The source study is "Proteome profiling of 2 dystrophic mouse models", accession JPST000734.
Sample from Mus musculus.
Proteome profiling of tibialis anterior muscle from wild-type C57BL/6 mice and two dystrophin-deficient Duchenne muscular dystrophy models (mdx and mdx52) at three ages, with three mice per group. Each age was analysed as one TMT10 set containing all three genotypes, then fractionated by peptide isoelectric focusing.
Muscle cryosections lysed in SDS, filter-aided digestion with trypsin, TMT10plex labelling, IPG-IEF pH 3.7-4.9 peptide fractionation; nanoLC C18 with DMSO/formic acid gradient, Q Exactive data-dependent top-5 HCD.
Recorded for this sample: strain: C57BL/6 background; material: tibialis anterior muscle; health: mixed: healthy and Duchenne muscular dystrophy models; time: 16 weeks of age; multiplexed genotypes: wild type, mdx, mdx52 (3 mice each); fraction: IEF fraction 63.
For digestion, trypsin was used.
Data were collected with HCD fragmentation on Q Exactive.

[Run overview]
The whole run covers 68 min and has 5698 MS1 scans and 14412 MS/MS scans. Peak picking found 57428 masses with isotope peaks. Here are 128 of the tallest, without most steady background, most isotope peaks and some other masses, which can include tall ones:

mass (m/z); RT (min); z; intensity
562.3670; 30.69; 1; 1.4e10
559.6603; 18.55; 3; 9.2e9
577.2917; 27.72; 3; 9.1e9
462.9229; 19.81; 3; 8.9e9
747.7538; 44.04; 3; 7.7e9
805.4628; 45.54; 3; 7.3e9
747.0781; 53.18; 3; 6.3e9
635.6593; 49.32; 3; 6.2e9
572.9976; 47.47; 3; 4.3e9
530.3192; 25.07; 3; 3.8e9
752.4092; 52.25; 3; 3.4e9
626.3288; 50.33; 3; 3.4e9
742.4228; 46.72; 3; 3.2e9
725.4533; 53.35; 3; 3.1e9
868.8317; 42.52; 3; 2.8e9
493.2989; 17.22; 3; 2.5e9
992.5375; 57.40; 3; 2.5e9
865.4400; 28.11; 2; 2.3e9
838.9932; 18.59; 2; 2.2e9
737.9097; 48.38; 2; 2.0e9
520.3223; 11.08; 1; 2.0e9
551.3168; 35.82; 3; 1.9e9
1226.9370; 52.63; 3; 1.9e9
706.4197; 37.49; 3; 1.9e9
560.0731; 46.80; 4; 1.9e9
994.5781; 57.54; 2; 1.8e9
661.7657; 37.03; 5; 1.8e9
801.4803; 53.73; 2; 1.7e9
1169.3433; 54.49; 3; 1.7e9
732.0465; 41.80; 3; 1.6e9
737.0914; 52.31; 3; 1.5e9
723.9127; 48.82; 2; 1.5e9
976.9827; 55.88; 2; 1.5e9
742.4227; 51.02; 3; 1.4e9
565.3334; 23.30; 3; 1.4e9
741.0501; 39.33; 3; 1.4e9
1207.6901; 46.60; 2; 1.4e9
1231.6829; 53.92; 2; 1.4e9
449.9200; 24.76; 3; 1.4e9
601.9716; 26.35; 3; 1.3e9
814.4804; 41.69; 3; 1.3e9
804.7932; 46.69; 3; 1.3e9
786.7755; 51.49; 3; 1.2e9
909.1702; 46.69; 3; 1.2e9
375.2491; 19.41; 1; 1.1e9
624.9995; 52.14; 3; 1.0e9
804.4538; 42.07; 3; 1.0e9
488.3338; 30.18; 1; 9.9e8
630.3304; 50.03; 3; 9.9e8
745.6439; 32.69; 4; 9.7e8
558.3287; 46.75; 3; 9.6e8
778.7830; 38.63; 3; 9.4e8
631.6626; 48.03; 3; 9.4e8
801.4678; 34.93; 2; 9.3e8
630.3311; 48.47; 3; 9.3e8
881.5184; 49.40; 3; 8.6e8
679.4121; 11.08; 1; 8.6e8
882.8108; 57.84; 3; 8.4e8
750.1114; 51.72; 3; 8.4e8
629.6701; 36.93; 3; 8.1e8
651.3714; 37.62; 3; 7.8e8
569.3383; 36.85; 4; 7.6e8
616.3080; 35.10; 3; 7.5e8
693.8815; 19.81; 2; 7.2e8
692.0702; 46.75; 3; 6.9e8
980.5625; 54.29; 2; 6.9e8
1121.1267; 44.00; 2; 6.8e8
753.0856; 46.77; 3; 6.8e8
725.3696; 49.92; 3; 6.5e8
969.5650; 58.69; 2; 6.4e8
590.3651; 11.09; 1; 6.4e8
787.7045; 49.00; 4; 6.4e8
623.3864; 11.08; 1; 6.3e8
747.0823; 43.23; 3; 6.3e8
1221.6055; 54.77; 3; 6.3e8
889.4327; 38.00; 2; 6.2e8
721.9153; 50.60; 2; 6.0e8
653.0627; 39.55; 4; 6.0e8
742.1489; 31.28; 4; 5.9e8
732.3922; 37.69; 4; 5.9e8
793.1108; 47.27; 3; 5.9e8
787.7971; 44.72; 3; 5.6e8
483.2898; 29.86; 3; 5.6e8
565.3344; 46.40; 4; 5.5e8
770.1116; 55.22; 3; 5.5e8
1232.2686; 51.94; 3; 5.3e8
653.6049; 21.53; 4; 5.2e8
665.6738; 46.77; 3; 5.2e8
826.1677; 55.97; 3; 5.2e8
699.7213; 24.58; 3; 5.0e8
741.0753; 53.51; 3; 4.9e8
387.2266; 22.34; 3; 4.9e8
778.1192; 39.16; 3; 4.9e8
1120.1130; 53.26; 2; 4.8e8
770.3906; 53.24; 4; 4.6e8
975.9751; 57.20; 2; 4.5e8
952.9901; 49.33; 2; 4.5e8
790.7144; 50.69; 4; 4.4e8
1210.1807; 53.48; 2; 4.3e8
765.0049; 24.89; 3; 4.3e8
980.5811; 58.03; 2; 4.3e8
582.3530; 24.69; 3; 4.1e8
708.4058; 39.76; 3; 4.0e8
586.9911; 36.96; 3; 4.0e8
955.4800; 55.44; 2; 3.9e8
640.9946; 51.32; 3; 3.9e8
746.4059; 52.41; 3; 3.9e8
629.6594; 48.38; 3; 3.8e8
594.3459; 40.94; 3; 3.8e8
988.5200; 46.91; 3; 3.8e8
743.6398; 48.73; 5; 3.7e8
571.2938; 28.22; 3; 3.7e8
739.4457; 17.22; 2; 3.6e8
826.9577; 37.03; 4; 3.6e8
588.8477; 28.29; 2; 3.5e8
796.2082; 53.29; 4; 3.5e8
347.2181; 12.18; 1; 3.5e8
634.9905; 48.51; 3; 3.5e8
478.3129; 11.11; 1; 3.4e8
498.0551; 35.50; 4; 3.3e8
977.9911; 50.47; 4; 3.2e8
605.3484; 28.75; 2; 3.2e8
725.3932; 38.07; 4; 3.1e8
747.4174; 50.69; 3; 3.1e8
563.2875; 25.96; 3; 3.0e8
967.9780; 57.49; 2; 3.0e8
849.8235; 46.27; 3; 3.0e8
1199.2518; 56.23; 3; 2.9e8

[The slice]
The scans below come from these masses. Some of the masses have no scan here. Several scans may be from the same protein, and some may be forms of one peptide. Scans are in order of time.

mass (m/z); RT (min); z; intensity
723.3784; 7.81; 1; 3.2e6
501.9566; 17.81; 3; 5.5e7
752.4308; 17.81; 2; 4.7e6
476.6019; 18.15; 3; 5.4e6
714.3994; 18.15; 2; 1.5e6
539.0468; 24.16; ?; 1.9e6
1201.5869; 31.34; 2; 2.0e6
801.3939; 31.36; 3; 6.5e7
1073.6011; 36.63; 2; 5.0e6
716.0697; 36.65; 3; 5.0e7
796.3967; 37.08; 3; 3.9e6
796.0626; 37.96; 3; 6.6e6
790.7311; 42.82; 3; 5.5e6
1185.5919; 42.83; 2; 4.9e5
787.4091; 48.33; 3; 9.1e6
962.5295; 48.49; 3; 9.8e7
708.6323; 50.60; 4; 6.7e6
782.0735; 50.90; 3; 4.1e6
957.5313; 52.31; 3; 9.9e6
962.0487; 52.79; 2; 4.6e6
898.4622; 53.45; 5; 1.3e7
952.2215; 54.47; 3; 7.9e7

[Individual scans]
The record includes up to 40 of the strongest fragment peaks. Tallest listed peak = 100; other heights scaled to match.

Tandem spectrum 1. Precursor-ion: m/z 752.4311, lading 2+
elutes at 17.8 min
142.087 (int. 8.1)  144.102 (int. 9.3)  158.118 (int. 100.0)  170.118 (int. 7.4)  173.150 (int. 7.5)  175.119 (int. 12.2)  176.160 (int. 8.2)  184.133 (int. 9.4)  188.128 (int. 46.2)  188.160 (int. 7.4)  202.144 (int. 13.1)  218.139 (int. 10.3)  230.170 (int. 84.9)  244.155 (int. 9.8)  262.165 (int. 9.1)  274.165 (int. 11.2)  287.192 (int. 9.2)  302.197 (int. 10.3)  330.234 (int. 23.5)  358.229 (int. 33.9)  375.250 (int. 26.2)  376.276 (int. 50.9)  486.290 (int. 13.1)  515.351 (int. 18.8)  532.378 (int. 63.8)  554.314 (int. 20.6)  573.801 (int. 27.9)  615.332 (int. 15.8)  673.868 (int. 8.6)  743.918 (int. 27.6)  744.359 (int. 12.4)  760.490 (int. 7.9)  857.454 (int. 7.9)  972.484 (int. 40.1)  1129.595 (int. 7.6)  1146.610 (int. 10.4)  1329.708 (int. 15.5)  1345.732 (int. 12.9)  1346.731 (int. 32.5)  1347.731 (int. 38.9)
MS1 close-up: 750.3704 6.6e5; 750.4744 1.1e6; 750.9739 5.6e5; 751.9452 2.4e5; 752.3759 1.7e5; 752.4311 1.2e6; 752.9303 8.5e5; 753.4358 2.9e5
Peak assignments: whole tag = 230.170; a1 = 330.234; b1 = 358.229; y1 = 376.276; b2 = 486.290; y2-NH3 = 515.351; y2 = 532.378; b3 = 615.332; parent-NH3^2 = 743.918; y4 = 760.490; b5 = 857.454; b6 = 972.484; y7-NH3 = 1129.595
Top hit: (tmt)-QQEELDRK(tmt), probability 99%
Protein: Secretory carrier-associated membrane protein 2 (Scamp2, Q9ERN0)

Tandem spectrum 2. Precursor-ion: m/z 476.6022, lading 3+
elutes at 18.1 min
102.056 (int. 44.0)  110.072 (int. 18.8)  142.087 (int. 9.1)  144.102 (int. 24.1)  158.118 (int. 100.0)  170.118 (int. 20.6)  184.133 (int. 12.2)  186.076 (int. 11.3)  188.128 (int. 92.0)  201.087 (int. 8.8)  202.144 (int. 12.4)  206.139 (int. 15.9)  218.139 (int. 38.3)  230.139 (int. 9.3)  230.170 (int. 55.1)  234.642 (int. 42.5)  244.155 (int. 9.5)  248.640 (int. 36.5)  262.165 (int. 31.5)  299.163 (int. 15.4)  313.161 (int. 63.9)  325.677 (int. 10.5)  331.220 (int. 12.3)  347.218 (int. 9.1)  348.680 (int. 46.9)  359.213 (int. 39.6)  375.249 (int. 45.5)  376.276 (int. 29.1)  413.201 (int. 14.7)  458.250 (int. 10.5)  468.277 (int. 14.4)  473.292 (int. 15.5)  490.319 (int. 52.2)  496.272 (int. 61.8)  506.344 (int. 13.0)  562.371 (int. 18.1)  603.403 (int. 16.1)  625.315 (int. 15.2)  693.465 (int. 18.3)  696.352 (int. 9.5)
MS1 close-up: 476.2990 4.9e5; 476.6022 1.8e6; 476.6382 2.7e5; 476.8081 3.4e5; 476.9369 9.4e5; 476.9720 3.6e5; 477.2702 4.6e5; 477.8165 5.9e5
Peak assignments: immonium E = 102.056; immonium H = 110.072; EA internal = 201.087; whole tag = 230.170; b2^2 = 248.640; b3^2 = 313.161; a1 = 331.220; b4^2 = 348.680; b1 = 359.213; y1 = 376.276; b5^2 = 413.201; y6-NH3^2 = 458.250; a2 = 468.277; y2-NH3 = 473.292; y2 = 490.319; b2 = 496.272; y3 = 603.403; b3 = 625.315; b4 = 696.352
Top hit: (tmt)-EHEAEINK(tmt), probability 99%
Protein: GRIP and coiled-coil domain-containing protein 2 (Gcc2, Q8CHG3)

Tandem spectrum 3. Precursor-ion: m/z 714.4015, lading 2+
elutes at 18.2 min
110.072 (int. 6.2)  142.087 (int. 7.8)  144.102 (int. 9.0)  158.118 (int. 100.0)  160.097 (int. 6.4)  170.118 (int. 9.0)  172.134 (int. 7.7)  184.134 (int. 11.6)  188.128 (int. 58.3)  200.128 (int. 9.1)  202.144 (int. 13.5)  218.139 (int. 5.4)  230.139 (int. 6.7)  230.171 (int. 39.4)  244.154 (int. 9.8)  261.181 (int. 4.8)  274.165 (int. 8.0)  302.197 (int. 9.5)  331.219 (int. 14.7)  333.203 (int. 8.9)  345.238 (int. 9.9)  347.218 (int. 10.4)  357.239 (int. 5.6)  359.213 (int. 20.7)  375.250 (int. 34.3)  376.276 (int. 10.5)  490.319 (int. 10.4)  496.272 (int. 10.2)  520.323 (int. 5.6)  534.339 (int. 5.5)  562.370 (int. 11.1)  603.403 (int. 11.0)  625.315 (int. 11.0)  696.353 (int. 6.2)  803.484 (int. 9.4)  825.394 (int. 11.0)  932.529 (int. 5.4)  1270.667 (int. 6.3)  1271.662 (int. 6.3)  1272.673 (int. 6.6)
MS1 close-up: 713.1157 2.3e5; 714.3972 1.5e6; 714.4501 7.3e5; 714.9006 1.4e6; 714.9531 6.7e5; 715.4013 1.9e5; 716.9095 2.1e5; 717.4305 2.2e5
Same neutral mass as scan 2, in a different charge state and at about the same time. The peaks in common include that scan's b1, b2, b3, b4, y1, y2 and y3.
Peak assignments: immonium H = 110.072; whole tag = 230.171; a1 = 331.219; b1 = 359.213; y1 = 376.276; y2 = 490.319; b2 = 496.272; y3 = 603.403; b3 = 625.315; b4 = 696.353; y5 = 803.484; b5 = 825.394; y6 = 932.529
Top hit: (tmt)-EHEAEINK(tmt), probability 99%
Protein: GRIP and coiled-coil domain-containing protein 2 (Gcc2, Q8CHG3)

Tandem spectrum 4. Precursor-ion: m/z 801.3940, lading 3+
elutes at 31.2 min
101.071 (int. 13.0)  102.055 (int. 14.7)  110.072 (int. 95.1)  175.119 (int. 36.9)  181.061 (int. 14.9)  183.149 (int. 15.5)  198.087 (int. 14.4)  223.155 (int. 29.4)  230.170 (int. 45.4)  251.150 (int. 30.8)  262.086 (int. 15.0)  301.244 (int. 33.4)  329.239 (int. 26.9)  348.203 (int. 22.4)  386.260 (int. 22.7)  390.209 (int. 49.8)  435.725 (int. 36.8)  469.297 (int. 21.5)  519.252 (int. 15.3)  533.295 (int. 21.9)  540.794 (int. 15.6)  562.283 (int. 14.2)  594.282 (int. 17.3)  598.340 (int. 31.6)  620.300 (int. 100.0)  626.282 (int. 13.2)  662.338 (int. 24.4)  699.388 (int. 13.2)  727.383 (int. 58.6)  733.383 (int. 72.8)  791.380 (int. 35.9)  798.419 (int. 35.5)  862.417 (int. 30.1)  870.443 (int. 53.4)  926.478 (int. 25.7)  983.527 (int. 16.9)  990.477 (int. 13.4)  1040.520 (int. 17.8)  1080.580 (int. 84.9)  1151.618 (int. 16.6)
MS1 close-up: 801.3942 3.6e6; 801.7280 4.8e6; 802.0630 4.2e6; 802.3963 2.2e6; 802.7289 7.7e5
Peak assignments: immonium Q = 101.071; immonium E = 102.055; immonium H = 110.072; y1 = 175.119; LH-CO internal = 223.155; whole tag = 230.170; LH internal = 251.150; NM(ox) internal = 262.086; a1 = 301.244; b1 = 329.239; PLH internal = 348.203; b2 = 386.260; y3 = 390.209; y7^2 = 435.725; b3-CH4SO = 469.297; y4 = 519.252; b3 = 533.295; y9^2 = 540.794; b4-CH4SO = 598.340; y5 = 620.300; b4 = 662.338; b5-CH4SO = 727.383; y6 = 733.383; b5 = 791.380; b6-CH4SO = 798.419; b6 = 862.417; y7 = 870.443; b7-CH4SO = 926.478; y8 = 983.527; b7 = 990.477; b8-CH4SO = 1040.520; y9 = 1080.580; y10 = 1151.618
Top hit: (tmt)-VGM(ox)EEAQNM(ox)APLHITESQR, probability 99%
Protein: Cardiomyopathy-associated protein 5 (Cmya5, E9QLJ0)

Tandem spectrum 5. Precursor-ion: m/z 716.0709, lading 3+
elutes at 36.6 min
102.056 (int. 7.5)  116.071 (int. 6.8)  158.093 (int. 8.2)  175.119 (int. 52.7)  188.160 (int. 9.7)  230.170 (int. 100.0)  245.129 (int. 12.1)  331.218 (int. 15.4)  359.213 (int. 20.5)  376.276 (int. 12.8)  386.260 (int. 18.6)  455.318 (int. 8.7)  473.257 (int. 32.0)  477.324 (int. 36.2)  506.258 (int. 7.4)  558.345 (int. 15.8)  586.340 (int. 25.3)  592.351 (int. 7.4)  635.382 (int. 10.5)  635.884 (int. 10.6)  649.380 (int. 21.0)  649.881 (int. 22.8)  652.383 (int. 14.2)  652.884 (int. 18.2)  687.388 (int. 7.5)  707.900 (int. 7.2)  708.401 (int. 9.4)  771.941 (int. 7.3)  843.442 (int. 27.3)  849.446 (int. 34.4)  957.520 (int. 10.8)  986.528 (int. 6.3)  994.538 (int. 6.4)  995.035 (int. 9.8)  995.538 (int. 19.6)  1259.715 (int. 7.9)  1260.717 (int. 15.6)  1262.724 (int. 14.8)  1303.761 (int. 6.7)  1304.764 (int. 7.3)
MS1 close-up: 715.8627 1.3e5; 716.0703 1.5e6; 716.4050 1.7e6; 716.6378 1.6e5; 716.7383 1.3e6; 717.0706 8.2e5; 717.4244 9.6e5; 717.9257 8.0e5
Peak assignments: immonium E = 102.056; y1-NH3 = 158.093; y1 = 175.119; whole tag = 230.170; PF internal = 245.129; a1 = 331.218; b1 = 359.213; PK(tmt) internal = 455.318; b2 = 473.257; y4 = 506.258; a3 = 558.345; b3 = 586.340; b7^2 = 649.380; b7^2 M+1 = 649.881; y9^2 = 652.383; y9^2 M+1 = 652.884; y10-NH3^2 = 707.900; y10-NH3^2 M+1 = 708.401; b5 = 843.442; y7 = 849.446; y9 = 1303.761; y9 M+1 = 1304.764
Top hit: (tmt)-ENLEQPK(tmt)PFVTTER, probability 99%
Protein: Cardiomyopathy-associated protein 5 (Cmya5, E9QLJ0)

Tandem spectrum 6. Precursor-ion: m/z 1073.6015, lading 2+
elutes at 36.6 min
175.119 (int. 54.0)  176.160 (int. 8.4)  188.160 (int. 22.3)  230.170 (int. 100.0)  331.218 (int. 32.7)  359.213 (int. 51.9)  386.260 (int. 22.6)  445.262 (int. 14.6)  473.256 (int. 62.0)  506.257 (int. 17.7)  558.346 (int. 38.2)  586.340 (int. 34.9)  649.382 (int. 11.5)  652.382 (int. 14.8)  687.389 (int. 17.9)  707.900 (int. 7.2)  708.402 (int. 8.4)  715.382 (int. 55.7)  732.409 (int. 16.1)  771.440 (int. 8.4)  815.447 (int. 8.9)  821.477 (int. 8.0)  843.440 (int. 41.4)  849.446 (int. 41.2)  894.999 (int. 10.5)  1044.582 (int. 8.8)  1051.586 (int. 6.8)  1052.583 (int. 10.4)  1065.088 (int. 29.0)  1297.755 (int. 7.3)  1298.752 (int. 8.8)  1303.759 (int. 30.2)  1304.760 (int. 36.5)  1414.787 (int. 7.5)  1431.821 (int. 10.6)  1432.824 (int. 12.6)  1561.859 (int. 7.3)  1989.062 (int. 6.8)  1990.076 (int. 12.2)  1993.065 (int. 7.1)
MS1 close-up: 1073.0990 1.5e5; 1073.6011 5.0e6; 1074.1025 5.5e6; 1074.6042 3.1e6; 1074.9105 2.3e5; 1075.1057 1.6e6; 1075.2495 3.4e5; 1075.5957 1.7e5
The same neutral mass as scan 5, in a different charge state and at about the same time. The peaks in common include that scan's b3, b5, b7^2, y1, y4, y7, y9 and y9^2.
Peak assignments: y1 = 175.119; whole tag = 230.170; a1 = 331.218; b1 = 359.213; a2 = 445.262; b2 = 473.256; y4 = 506.257; a3 = 558.346; b3 = 586.340; b7^2 = 649.382; y9^2 = 652.382; a4 = 687.389; y10-NH3^2 = 707.900; y10-NH3^2 M+1 = 708.402; b4 = 715.382; b9^2 = 771.440; a5 = 815.447; b5 = 843.440; y7 = 849.446; parent-NH3^2 = 1065.088; b7 = 1297.755; b7 M+1 = 1298.752; y9 = 1303.759; y9 M+1 = 1304.760; y10-NH3 = 1414.787; y10 = 1431.821; y10 M+1 = 1432.824
Top hit: (tmt)-ENLEQPK(tmt)PFVTTER, probability 99%
Protein: Cardiomyopathy-associated protein 5 (Cmya5, E9QLJ0)

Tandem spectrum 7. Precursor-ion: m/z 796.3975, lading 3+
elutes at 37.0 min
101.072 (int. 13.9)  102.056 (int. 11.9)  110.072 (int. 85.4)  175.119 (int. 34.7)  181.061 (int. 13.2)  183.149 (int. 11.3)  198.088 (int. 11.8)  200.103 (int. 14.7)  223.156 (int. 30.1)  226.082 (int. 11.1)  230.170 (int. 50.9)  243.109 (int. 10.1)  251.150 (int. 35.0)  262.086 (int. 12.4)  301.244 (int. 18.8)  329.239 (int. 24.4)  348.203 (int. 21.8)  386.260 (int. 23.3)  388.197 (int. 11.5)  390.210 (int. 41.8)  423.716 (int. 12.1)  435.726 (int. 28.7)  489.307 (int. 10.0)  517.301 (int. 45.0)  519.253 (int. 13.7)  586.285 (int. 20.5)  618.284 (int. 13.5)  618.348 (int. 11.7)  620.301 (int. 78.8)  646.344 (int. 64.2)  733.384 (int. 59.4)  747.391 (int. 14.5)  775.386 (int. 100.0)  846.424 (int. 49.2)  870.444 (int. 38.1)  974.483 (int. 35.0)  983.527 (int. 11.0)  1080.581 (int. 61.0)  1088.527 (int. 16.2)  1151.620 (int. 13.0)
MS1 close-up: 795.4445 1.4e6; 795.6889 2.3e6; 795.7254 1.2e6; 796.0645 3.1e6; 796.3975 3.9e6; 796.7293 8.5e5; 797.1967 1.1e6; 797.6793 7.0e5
Peak assignments: immonium Q = 101.072; immonium E = 102.056; immonium H = 110.072; y1 = 175.119; AQ internal = 200.103; LH-CO internal = 223.156; whole tag = 230.170; QN internal = 243.109; LH internal = 251.150; NM(ox) internal = 262.086; a1 = 301.244; b1 = 329.239; PLH internal = 348.203; b2 = 386.260; y3 = 390.210; y7^2 = 435.726; a3 = 489.307; b3 = 517.301; y4 = 519.253; a4 = 618.348; y5 = 620.301; b4 = 646.344; y6 = 733.384; a5 = 747.391; b5 = 775.386; b6 = 846.424; y7 = 870.444; b7 = 974.483; y8 = 983.527; y9 = 1080.581; b8 = 1088.527; y10 = 1151.620
Top hit: (tmt)-VGMEEAQNM(ox)APLHITESQR via the M+1 peak, probability 99%
Protein: Cardiomyopathy-associated protein 5 (Cmya5, E9QLJ0)

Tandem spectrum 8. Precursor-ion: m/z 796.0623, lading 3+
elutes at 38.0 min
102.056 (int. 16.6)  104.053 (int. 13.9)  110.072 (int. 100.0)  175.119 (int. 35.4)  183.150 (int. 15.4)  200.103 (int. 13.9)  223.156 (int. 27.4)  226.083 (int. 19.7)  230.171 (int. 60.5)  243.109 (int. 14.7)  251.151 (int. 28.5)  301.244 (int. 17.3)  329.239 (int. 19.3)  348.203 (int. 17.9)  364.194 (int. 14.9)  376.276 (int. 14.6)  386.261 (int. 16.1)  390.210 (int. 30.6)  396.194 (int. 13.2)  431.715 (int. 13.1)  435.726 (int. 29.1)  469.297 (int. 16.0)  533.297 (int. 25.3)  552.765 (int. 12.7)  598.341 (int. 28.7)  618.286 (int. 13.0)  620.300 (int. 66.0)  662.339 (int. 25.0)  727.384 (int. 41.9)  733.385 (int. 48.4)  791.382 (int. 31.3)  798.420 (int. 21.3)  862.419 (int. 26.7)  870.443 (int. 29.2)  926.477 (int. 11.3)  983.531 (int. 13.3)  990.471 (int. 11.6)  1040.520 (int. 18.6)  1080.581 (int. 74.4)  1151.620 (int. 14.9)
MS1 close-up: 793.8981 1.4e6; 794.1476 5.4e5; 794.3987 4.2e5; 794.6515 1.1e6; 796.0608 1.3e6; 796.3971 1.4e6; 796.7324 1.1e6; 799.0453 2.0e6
Relative to scan 4, the neutral mass is about 16.00 Da lighter. Recurring here: that scan's y3, y5, y6, y7, y7^2, y8, y9 and y10.
Peak assignments: immonium E = 102.056; immonium M = 104.053; immonium H = 110.072; y1 = 175.119; AQ internal = 200.103; LH-CO internal = 223.156; whole tag = 230.171; QN internal = 243.109; LH internal = 251.151; a1 = 301.244; b1 = 329.239; PLH internal = 348.203; b2 = 386.261; y3 = 390.210; y7^2 = 435.726; b3-CH4SO = 469.297; b3 = 533.297; b4-CH4SO = 598.341; y5 = 620.300; b4 = 662.339; b5-CH4SO = 727.384; y6 = 733.385; b5 = 791.382; b6-CH4SO = 798.420; b6 = 862.419; y7 = 870.443; b7-CH4SO = 926.477; y8 = 983.531; b7 = 990.471; b8-CH4SO = 1040.520; y9 = 1080.581; y10 = 1151.620
Top hit: (tmt)-VGM(ox)EEAQNMAPLHITESQR, probability 99%
Protein: Cardiomyopathy-associated protein 5 (Cmya5, E9QLJ0)

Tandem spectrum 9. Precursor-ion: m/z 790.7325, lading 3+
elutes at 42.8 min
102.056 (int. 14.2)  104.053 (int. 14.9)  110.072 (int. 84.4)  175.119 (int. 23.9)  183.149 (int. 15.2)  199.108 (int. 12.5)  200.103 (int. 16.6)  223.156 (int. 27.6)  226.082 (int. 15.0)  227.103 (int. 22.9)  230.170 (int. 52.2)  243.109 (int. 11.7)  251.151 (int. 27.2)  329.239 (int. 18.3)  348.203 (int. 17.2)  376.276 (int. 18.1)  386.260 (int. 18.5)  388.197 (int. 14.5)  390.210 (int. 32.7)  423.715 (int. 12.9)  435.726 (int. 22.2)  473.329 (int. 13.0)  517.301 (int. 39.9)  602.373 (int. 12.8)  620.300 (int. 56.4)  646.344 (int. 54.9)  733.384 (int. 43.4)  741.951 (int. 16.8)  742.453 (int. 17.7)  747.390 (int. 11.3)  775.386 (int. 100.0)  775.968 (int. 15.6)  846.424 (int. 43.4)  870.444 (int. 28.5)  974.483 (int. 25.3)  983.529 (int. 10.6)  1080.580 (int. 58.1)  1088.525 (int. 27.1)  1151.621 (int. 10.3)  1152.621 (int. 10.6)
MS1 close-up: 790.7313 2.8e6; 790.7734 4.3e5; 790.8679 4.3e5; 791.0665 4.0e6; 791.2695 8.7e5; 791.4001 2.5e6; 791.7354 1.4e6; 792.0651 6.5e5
Relative to scan 8, the neutral mass is about 15.99 Da lighter. Shared peaks include scan 8's y3, y5, y6, y7, y7^2, y8, y9 and y10. Shifted by that mass: scan 8's b3 to 517.301, b4 to 646.344, b5 to 775.386, b6 to 846.424, b7 to 974.483.
Peak assignments: immonium E = 102.056; immonium M = 104.053; immonium H = 110.072; y1 = 175.119; AQ internal = 200.103; LH-CO internal = 223.156; whole tag = 230.170; QN internal = 243.109; LH internal = 251.151; b1 = 329.239; PLH internal = 348.203; b2 = 386.260; y3 = 390.210; y7^2 = 435.726; b3 = 517.301; y5 = 620.300; b4 = 646.344; y6 = 733.384; a5 = 747.390; b5 = 775.386; b6 = 846.424; y7 = 870.444; b7 = 974.483; y8 = 983.529; y9 = 1080.580; b8 = 1088.525; y10 = 1151.621; y10 M+1 = 1152.621
Top hit: (tmt)-VGMEEAQNMAPLHITESQR, probability 99%
Protein: Cardiomyopathy-associated protein 5 (Cmya5, E9QLJ0)

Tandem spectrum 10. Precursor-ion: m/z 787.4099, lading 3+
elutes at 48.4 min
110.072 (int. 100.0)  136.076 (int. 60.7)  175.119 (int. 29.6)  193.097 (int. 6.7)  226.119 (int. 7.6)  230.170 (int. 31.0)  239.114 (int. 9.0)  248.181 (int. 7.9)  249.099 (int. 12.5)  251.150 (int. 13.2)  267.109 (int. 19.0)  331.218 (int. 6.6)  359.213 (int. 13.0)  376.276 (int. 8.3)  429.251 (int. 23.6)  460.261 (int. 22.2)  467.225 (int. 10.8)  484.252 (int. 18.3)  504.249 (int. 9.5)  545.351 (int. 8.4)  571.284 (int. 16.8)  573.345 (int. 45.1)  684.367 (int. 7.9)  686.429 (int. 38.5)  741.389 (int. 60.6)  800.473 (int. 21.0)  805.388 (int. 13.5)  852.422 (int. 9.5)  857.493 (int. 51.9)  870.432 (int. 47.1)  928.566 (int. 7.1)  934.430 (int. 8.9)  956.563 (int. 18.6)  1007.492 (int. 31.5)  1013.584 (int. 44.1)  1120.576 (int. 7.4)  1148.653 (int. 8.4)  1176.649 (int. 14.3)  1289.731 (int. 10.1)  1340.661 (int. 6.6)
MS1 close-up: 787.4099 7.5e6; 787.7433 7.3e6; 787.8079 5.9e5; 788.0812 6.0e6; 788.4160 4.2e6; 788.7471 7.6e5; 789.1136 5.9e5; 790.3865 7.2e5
Peak assignments: immonium H = 110.072; immonium Y = 136.076; y1 = 175.119; whole tag = 230.170; HE-CO internal = 239.114; HE-H2O internal = 249.099; LH internal = 251.150; HE internal = 267.109; a1 = 331.218; b1 = 359.213; b2 = 460.261; y4-CH4SO = 484.252; a3 = 545.351; y5-CH4SO = 571.284; b3 = 573.345; y6-CH4SO = 684.367; b4 = 686.429; y7-CH4SO = 741.389; b5 = 800.473; y7 = 805.388; b6 = 857.493; y8-CH4SO = 870.432; a7 = 928.566; y8 = 934.430; b7 = 956.563; y9-CH4SO = 1007.492; b8 = 1013.584; y10-CH4SO = 1120.576; a9 = 1148.653; b9 = 1176.649; b10 = 1289.731; y12-CH4SO = 1340.661
Top hit: (tmt)-ETLLNGVGYLHEGLSPM(ox)ER, probability 99%
Protein: U5 small nuclear ribonucleoprotein 200 kDa helicase (Snrnp200, Q6P4T2)

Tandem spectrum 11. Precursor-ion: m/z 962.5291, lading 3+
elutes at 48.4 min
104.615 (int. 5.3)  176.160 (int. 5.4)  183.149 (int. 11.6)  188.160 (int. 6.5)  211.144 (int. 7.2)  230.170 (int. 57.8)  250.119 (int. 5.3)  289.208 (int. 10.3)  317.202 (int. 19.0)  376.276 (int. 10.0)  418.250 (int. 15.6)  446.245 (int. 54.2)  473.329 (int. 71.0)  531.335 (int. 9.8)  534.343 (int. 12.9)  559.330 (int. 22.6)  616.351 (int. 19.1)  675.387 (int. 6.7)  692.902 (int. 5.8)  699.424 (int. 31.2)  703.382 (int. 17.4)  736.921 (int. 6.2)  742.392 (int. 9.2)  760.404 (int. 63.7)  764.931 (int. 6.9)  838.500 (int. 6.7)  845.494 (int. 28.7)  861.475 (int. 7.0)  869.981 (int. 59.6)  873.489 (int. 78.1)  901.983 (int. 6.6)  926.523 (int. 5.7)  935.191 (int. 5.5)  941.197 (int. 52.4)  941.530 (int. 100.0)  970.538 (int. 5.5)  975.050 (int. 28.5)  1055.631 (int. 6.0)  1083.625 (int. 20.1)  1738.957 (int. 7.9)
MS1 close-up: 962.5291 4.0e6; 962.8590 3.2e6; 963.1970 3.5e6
Peak assignments: LP-CO internal = 183.149; LP internal = 211.144; whole tag = 230.170; a1 = 289.208; b1 = 317.202; y1 = 376.276; a2 = 418.250; b2 = 446.245; y2 = 473.329; a3 = 531.335; y7^2 = 534.343; b3 = 559.330; b4 = 616.351; a5 = 675.387; y10^2 = 692.902; y4 = 699.424; b5 = 703.382; b6-H2O = 742.392; b6 = 760.404; y5-NH3 = 838.500; a7 = 845.494; y14-CH4SO^2 = 869.981; b7 = 873.489; y14^2 = 901.983; parent-CH4SO^3 = 941.197; parent-CH4SO^3 M+1 = 941.530; b8 = 970.538; a9 = 1055.631; b9 = 1083.625; y14-CH4SO = 1738.957
Top hit: (tmt)-SELGSGLPLPSM(ox)STSEVLRPEPK(tmt), probability 99%
Protein: Cardiomyopathy-associated protein 5 (Cmya5, E9QLJ0)

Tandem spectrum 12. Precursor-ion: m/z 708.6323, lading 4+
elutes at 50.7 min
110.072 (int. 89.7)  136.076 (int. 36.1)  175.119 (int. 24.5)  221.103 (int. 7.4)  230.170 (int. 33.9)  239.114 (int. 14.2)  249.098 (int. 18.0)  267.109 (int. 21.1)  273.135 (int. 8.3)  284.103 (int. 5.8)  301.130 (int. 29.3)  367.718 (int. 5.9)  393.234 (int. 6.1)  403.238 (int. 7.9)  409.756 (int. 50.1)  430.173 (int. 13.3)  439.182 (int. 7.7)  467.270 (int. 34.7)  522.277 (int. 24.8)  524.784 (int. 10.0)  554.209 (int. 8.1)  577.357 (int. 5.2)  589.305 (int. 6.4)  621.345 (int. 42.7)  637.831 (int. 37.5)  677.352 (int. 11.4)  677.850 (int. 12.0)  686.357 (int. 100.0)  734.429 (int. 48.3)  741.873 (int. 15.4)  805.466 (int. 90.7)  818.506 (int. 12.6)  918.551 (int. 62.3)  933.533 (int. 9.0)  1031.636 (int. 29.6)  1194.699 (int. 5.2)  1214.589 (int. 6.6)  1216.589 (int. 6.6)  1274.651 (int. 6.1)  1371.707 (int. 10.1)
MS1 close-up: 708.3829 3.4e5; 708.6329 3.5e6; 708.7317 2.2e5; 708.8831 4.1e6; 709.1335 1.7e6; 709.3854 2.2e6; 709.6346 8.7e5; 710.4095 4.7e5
Peak assignments: immonium H = 110.072; immonium Y = 136.076; y1 = 175.119; whole tag = 230.170; HE-CO internal = 239.114; HE-H2O internal = 249.098; HE internal = 267.109; YH-CO internal = 273.135; YH internal = 301.130; b1 = 393.234; y5^2 = 409.756; YHE internal = 430.173; PPED internal = 439.182; y6^2 = 467.270; b2 = 522.277; y7^2 = 524.784; PPEDD internal = 554.209; y8^2 = 589.305; b3 = 621.345; y9^2 = 637.831; y10-H2O^2 = 677.352; y10-NH3^2 = 677.850; y10^2 = 686.357; b4 = 734.429; y11-H2O^2 = 741.873; b5 = 805.466; y5 = 818.506; b6 = 918.551; y6 = 933.533; b7 = 1031.636; b8 = 1194.699; y9 = 1274.651; y10 = 1371.707
Top hit: (tmt)-YEVLALLYHEPPEDDK(tmt)ASQR, probability 99%
Protein: Calsequestrin-1 (Casq1, O09165)

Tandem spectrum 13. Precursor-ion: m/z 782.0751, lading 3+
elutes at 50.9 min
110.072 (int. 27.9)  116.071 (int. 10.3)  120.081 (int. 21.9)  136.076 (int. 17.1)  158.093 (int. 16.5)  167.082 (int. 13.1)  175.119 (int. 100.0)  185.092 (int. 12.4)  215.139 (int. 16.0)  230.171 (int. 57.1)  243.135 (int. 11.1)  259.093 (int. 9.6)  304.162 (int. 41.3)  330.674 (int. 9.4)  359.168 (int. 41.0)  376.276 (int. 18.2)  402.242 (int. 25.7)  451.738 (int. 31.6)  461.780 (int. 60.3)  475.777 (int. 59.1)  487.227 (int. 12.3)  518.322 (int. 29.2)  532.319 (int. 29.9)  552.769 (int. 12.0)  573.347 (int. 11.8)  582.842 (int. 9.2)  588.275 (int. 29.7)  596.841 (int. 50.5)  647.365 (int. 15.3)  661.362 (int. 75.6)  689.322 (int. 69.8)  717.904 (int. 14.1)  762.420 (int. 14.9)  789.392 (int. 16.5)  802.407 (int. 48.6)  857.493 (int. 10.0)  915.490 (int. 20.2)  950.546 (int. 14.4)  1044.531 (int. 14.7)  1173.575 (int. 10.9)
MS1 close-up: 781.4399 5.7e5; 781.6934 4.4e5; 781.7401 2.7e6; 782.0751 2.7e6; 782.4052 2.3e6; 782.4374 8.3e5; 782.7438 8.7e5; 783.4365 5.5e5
Compared with scan 10, this peptide measures about 16.00 Da lighter. Recurring here: that scan's b3, b6 and y1. Moved by the same mass: that scan's y7 to 789.392.
Peak assignments: immonium H = 110.072; immonium Y = 136.076; y1-NH3 = 158.093; y1 = 175.119; whole tag = 230.171; y2 = 304.162; b3 = 573.347; y7 = 789.392; b6 = 857.493
Top hit: (tmt)-ETLLNGVGYLHEGLSPMER, probability 90%
Protein: U5 small nuclear ribonucleoprotein 200 kDa helicase (Snrnp200, Q6P4T2)

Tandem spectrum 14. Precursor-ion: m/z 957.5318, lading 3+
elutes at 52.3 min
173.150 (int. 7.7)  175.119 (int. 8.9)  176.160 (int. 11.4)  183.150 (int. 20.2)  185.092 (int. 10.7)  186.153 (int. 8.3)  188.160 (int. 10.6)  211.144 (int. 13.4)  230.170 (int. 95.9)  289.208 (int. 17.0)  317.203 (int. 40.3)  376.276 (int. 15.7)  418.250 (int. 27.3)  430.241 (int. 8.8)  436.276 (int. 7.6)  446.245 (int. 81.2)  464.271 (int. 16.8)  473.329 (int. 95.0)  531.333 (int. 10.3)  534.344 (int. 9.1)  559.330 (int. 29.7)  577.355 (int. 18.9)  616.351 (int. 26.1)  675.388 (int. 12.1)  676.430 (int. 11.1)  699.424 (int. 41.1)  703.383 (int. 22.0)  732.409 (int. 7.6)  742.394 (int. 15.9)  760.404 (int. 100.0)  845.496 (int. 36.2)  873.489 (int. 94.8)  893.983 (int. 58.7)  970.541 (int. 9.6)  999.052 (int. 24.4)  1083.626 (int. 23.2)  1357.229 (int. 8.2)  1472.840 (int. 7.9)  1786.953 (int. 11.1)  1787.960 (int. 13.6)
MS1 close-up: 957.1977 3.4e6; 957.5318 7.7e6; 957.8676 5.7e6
Peak assignments: LP-CO internal = 183.150; PS internal = 185.092; LP internal = 211.144; whole tag = 230.170; a1 = 289.208; b1 = 317.203; y1 = 376.276; a2 = 418.250; b2 = 446.245; y2 = 473.329; a3 = 531.333; y7^2 = 534.344; b3 = 559.330; b4 = 616.351; a5 = 675.388; y4 = 699.424; b5 = 703.383; a6 = 732.409; b6-H2O = 742.394; b6 = 760.404; a7 = 845.496; b7 = 873.489; y14^2 = 893.983; b8 = 970.541; y16^2 = 999.052; b9 = 1083.626; y14 = 1786.953; y14 M+1 = 1787.960
Top hit: (tmt)-SELGSGLPLPSMSTSEVLRPEPK(tmt) via the M+1 peak, probability 99%
Protein: Cardiomyopathy-associated protein 5 (Cmya5, E9QLJ0)

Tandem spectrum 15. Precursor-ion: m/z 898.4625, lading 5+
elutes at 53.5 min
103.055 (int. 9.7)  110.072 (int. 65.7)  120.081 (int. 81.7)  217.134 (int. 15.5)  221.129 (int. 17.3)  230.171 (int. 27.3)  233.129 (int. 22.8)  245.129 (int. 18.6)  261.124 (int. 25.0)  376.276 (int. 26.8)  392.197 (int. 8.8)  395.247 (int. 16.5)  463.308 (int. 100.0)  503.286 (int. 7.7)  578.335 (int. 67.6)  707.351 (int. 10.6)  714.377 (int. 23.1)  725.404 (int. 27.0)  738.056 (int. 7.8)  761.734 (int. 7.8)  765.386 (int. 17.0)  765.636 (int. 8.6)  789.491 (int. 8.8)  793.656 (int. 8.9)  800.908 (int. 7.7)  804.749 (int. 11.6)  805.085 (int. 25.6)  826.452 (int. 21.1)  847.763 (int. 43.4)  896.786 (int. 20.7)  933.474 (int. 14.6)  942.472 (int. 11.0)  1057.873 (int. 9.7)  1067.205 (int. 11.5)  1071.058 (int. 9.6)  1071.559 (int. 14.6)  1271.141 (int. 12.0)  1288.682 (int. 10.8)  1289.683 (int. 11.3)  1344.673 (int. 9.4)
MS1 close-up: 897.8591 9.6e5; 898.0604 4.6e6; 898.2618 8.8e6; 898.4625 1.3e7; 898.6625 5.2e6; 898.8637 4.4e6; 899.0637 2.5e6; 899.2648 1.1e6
Peak assignments: immonium H = 110.072; immonium F = 120.081; PF-CO internal = 217.134; whole tag = 230.171; PY-CO internal = 233.129; PF internal = 245.129; PY internal = 261.124; y1 = 376.276; PFF internal = 392.197; b3^2 = 395.247; y2 = 463.308; b5^2 = 503.286; y3 = 578.335; b12^3 = 714.377; y4 = 725.404; b13^3 = 738.056; b14^3 = 761.734; b3 = 789.491; b15^3 = 804.749; b15^3 M+1 = 805.085; y5 = 826.452; b16^3 = 847.763; b17^3 = 896.786; b18^3 = 942.472; b12^2 = 1071.058; b12^2 M+1 = 1071.559; b16^2 = 1271.141; y9 = 1288.682; y9 M+1 = 1289.683; b17^2 = 1344.673
Top hit: (tmt)-SK(tmt)DSEHYK(tmt)AYEDAAEEFHPYIPFFATFDSK(tmt) via the M+2 peak, probability 99%
Protein: Calsequestrin-1 (Casq1, O09165)

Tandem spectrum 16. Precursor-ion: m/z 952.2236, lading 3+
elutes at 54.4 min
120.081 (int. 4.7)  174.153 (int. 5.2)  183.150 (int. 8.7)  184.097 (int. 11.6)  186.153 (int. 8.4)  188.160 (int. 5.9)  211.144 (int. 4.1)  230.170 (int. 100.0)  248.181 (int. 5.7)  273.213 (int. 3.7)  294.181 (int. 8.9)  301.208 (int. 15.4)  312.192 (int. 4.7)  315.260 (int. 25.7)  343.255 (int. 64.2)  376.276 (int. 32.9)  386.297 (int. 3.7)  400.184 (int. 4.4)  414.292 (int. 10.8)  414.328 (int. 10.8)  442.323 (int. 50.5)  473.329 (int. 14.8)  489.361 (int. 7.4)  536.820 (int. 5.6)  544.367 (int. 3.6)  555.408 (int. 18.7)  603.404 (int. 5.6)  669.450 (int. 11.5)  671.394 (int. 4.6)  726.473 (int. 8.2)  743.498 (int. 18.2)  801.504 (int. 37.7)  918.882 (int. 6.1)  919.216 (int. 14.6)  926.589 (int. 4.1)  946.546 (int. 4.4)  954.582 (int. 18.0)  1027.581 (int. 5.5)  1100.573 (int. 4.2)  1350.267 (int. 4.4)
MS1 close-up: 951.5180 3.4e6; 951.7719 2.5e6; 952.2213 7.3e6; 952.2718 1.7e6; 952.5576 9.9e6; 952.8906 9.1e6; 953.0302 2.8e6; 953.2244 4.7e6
Peak assignments: immonium F = 120.081; PI-CO internal = 183.150; PI internal = 211.144; whole tag = 230.170; PIT-H2O internal = 294.181; PIT internal = 312.192; a1 = 315.260; b1 = 343.255; y1 = 376.276; NGK(succ) internal = 400.184; a2 = 414.328; b2 = 442.323; y2 = 489.361; y7^2 = 536.820; b3 = 555.408; y3 = 603.404; b4 = 669.450; b5 = 726.473; y5 = 801.504; a6 = 926.589; parent-NH3^3 = 946.546; b6 = 954.582; b15^2 = 1027.581
Top hit: (tmt)-LVINGK(succ)PITIFQERDPTNIK(tmt), probability 90%
Protein: Glyceraldehyde-3-phosphate dehydrogenase (Gapdh, P16858)

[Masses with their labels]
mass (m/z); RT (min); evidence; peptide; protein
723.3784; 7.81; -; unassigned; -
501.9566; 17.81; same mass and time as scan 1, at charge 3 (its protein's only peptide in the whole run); (tmt)-QQEELDRK(tmt); Scamp2 (rests on one peptide)
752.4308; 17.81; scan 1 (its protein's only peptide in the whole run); (tmt)-QQEELDRK(tmt); Scamp2 (rests on one peptide)
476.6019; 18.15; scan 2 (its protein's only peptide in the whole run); (tmt)-EHEAEINK(tmt); Gcc2 (rests on one peptide)
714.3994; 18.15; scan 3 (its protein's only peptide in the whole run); (tmt)-EHEAEINK(tmt); Gcc2 (rests on one peptide)
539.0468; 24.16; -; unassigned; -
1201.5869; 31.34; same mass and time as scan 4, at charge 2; (tmt)-VGM(ox)EEAQNM(ox)APLHITESQR; Cmya5
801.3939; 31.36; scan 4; (tmt)-VGM(ox)EEAQNM(ox)APLHITESQR; Cmya5
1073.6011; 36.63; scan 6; (tmt)-ENLEQPK(tmt)PFVTTER; Cmya5
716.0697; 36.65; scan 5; (tmt)-ENLEQPK(tmt)PFVTTER; Cmya5
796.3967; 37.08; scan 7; (tmt)-VGMEEAQNM(ox)APLHITESQR via the M+1 peak; Cmya5
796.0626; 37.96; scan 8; (tmt)-VGM(ox)EEAQNMAPLHITESQR; Cmya5
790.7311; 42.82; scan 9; (tmt)-VGMEEAQNMAPLHITESQR; Cmya5
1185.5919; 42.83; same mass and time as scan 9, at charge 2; (tmt)-VGMEEAQNMAPLHITESQR; Cmya5
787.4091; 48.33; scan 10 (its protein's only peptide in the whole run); (tmt)-ETLLNGVGYLHEGLSPM(ox)ER; Snrnp200 (rests on one peptide)
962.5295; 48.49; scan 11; (tmt)-SELGSGLPLPSM(ox)STSEVLRPEPK(tmt); Cmya5
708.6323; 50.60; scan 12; (tmt)-YEVLALLYHEPPEDDK(tmt)ASQR; Casq1
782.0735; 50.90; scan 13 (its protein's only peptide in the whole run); (tmt)-ETLLNGVGYLHEGLSPMER; Snrnp200 (rests on one peptide)
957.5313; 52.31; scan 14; (tmt)-SELGSGLPLPSMSTSEVLRPEPK(tmt) via the M+1 peak; Cmya5
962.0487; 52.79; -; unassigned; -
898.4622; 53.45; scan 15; (tmt)-SK(tmt)DSEHYK(tmt)AYEDAAEEFHPYIPFFATFDSK(tmt) via the M+2 peak; Casq1
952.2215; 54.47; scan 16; (tmt)-LVINGK(succ)PITIFQERDPTNIK(tmt); Gapdh

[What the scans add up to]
- Scans 4, 5, 6, 7, 8, 9, 11 and 14: 3 peptides of Cardiomyopathy-associated protein 5 (Cmya5, E9QLJ0). These scans cover residues 1504-1526, 1737-1750 and 2056-2074 of its 3676 residues.
- Scans 12 and 15: 2 peptides of Calsequestrin-1 (Casq1, O09165). These scans cover residues 64-83 and 188-217 of its 405 residues.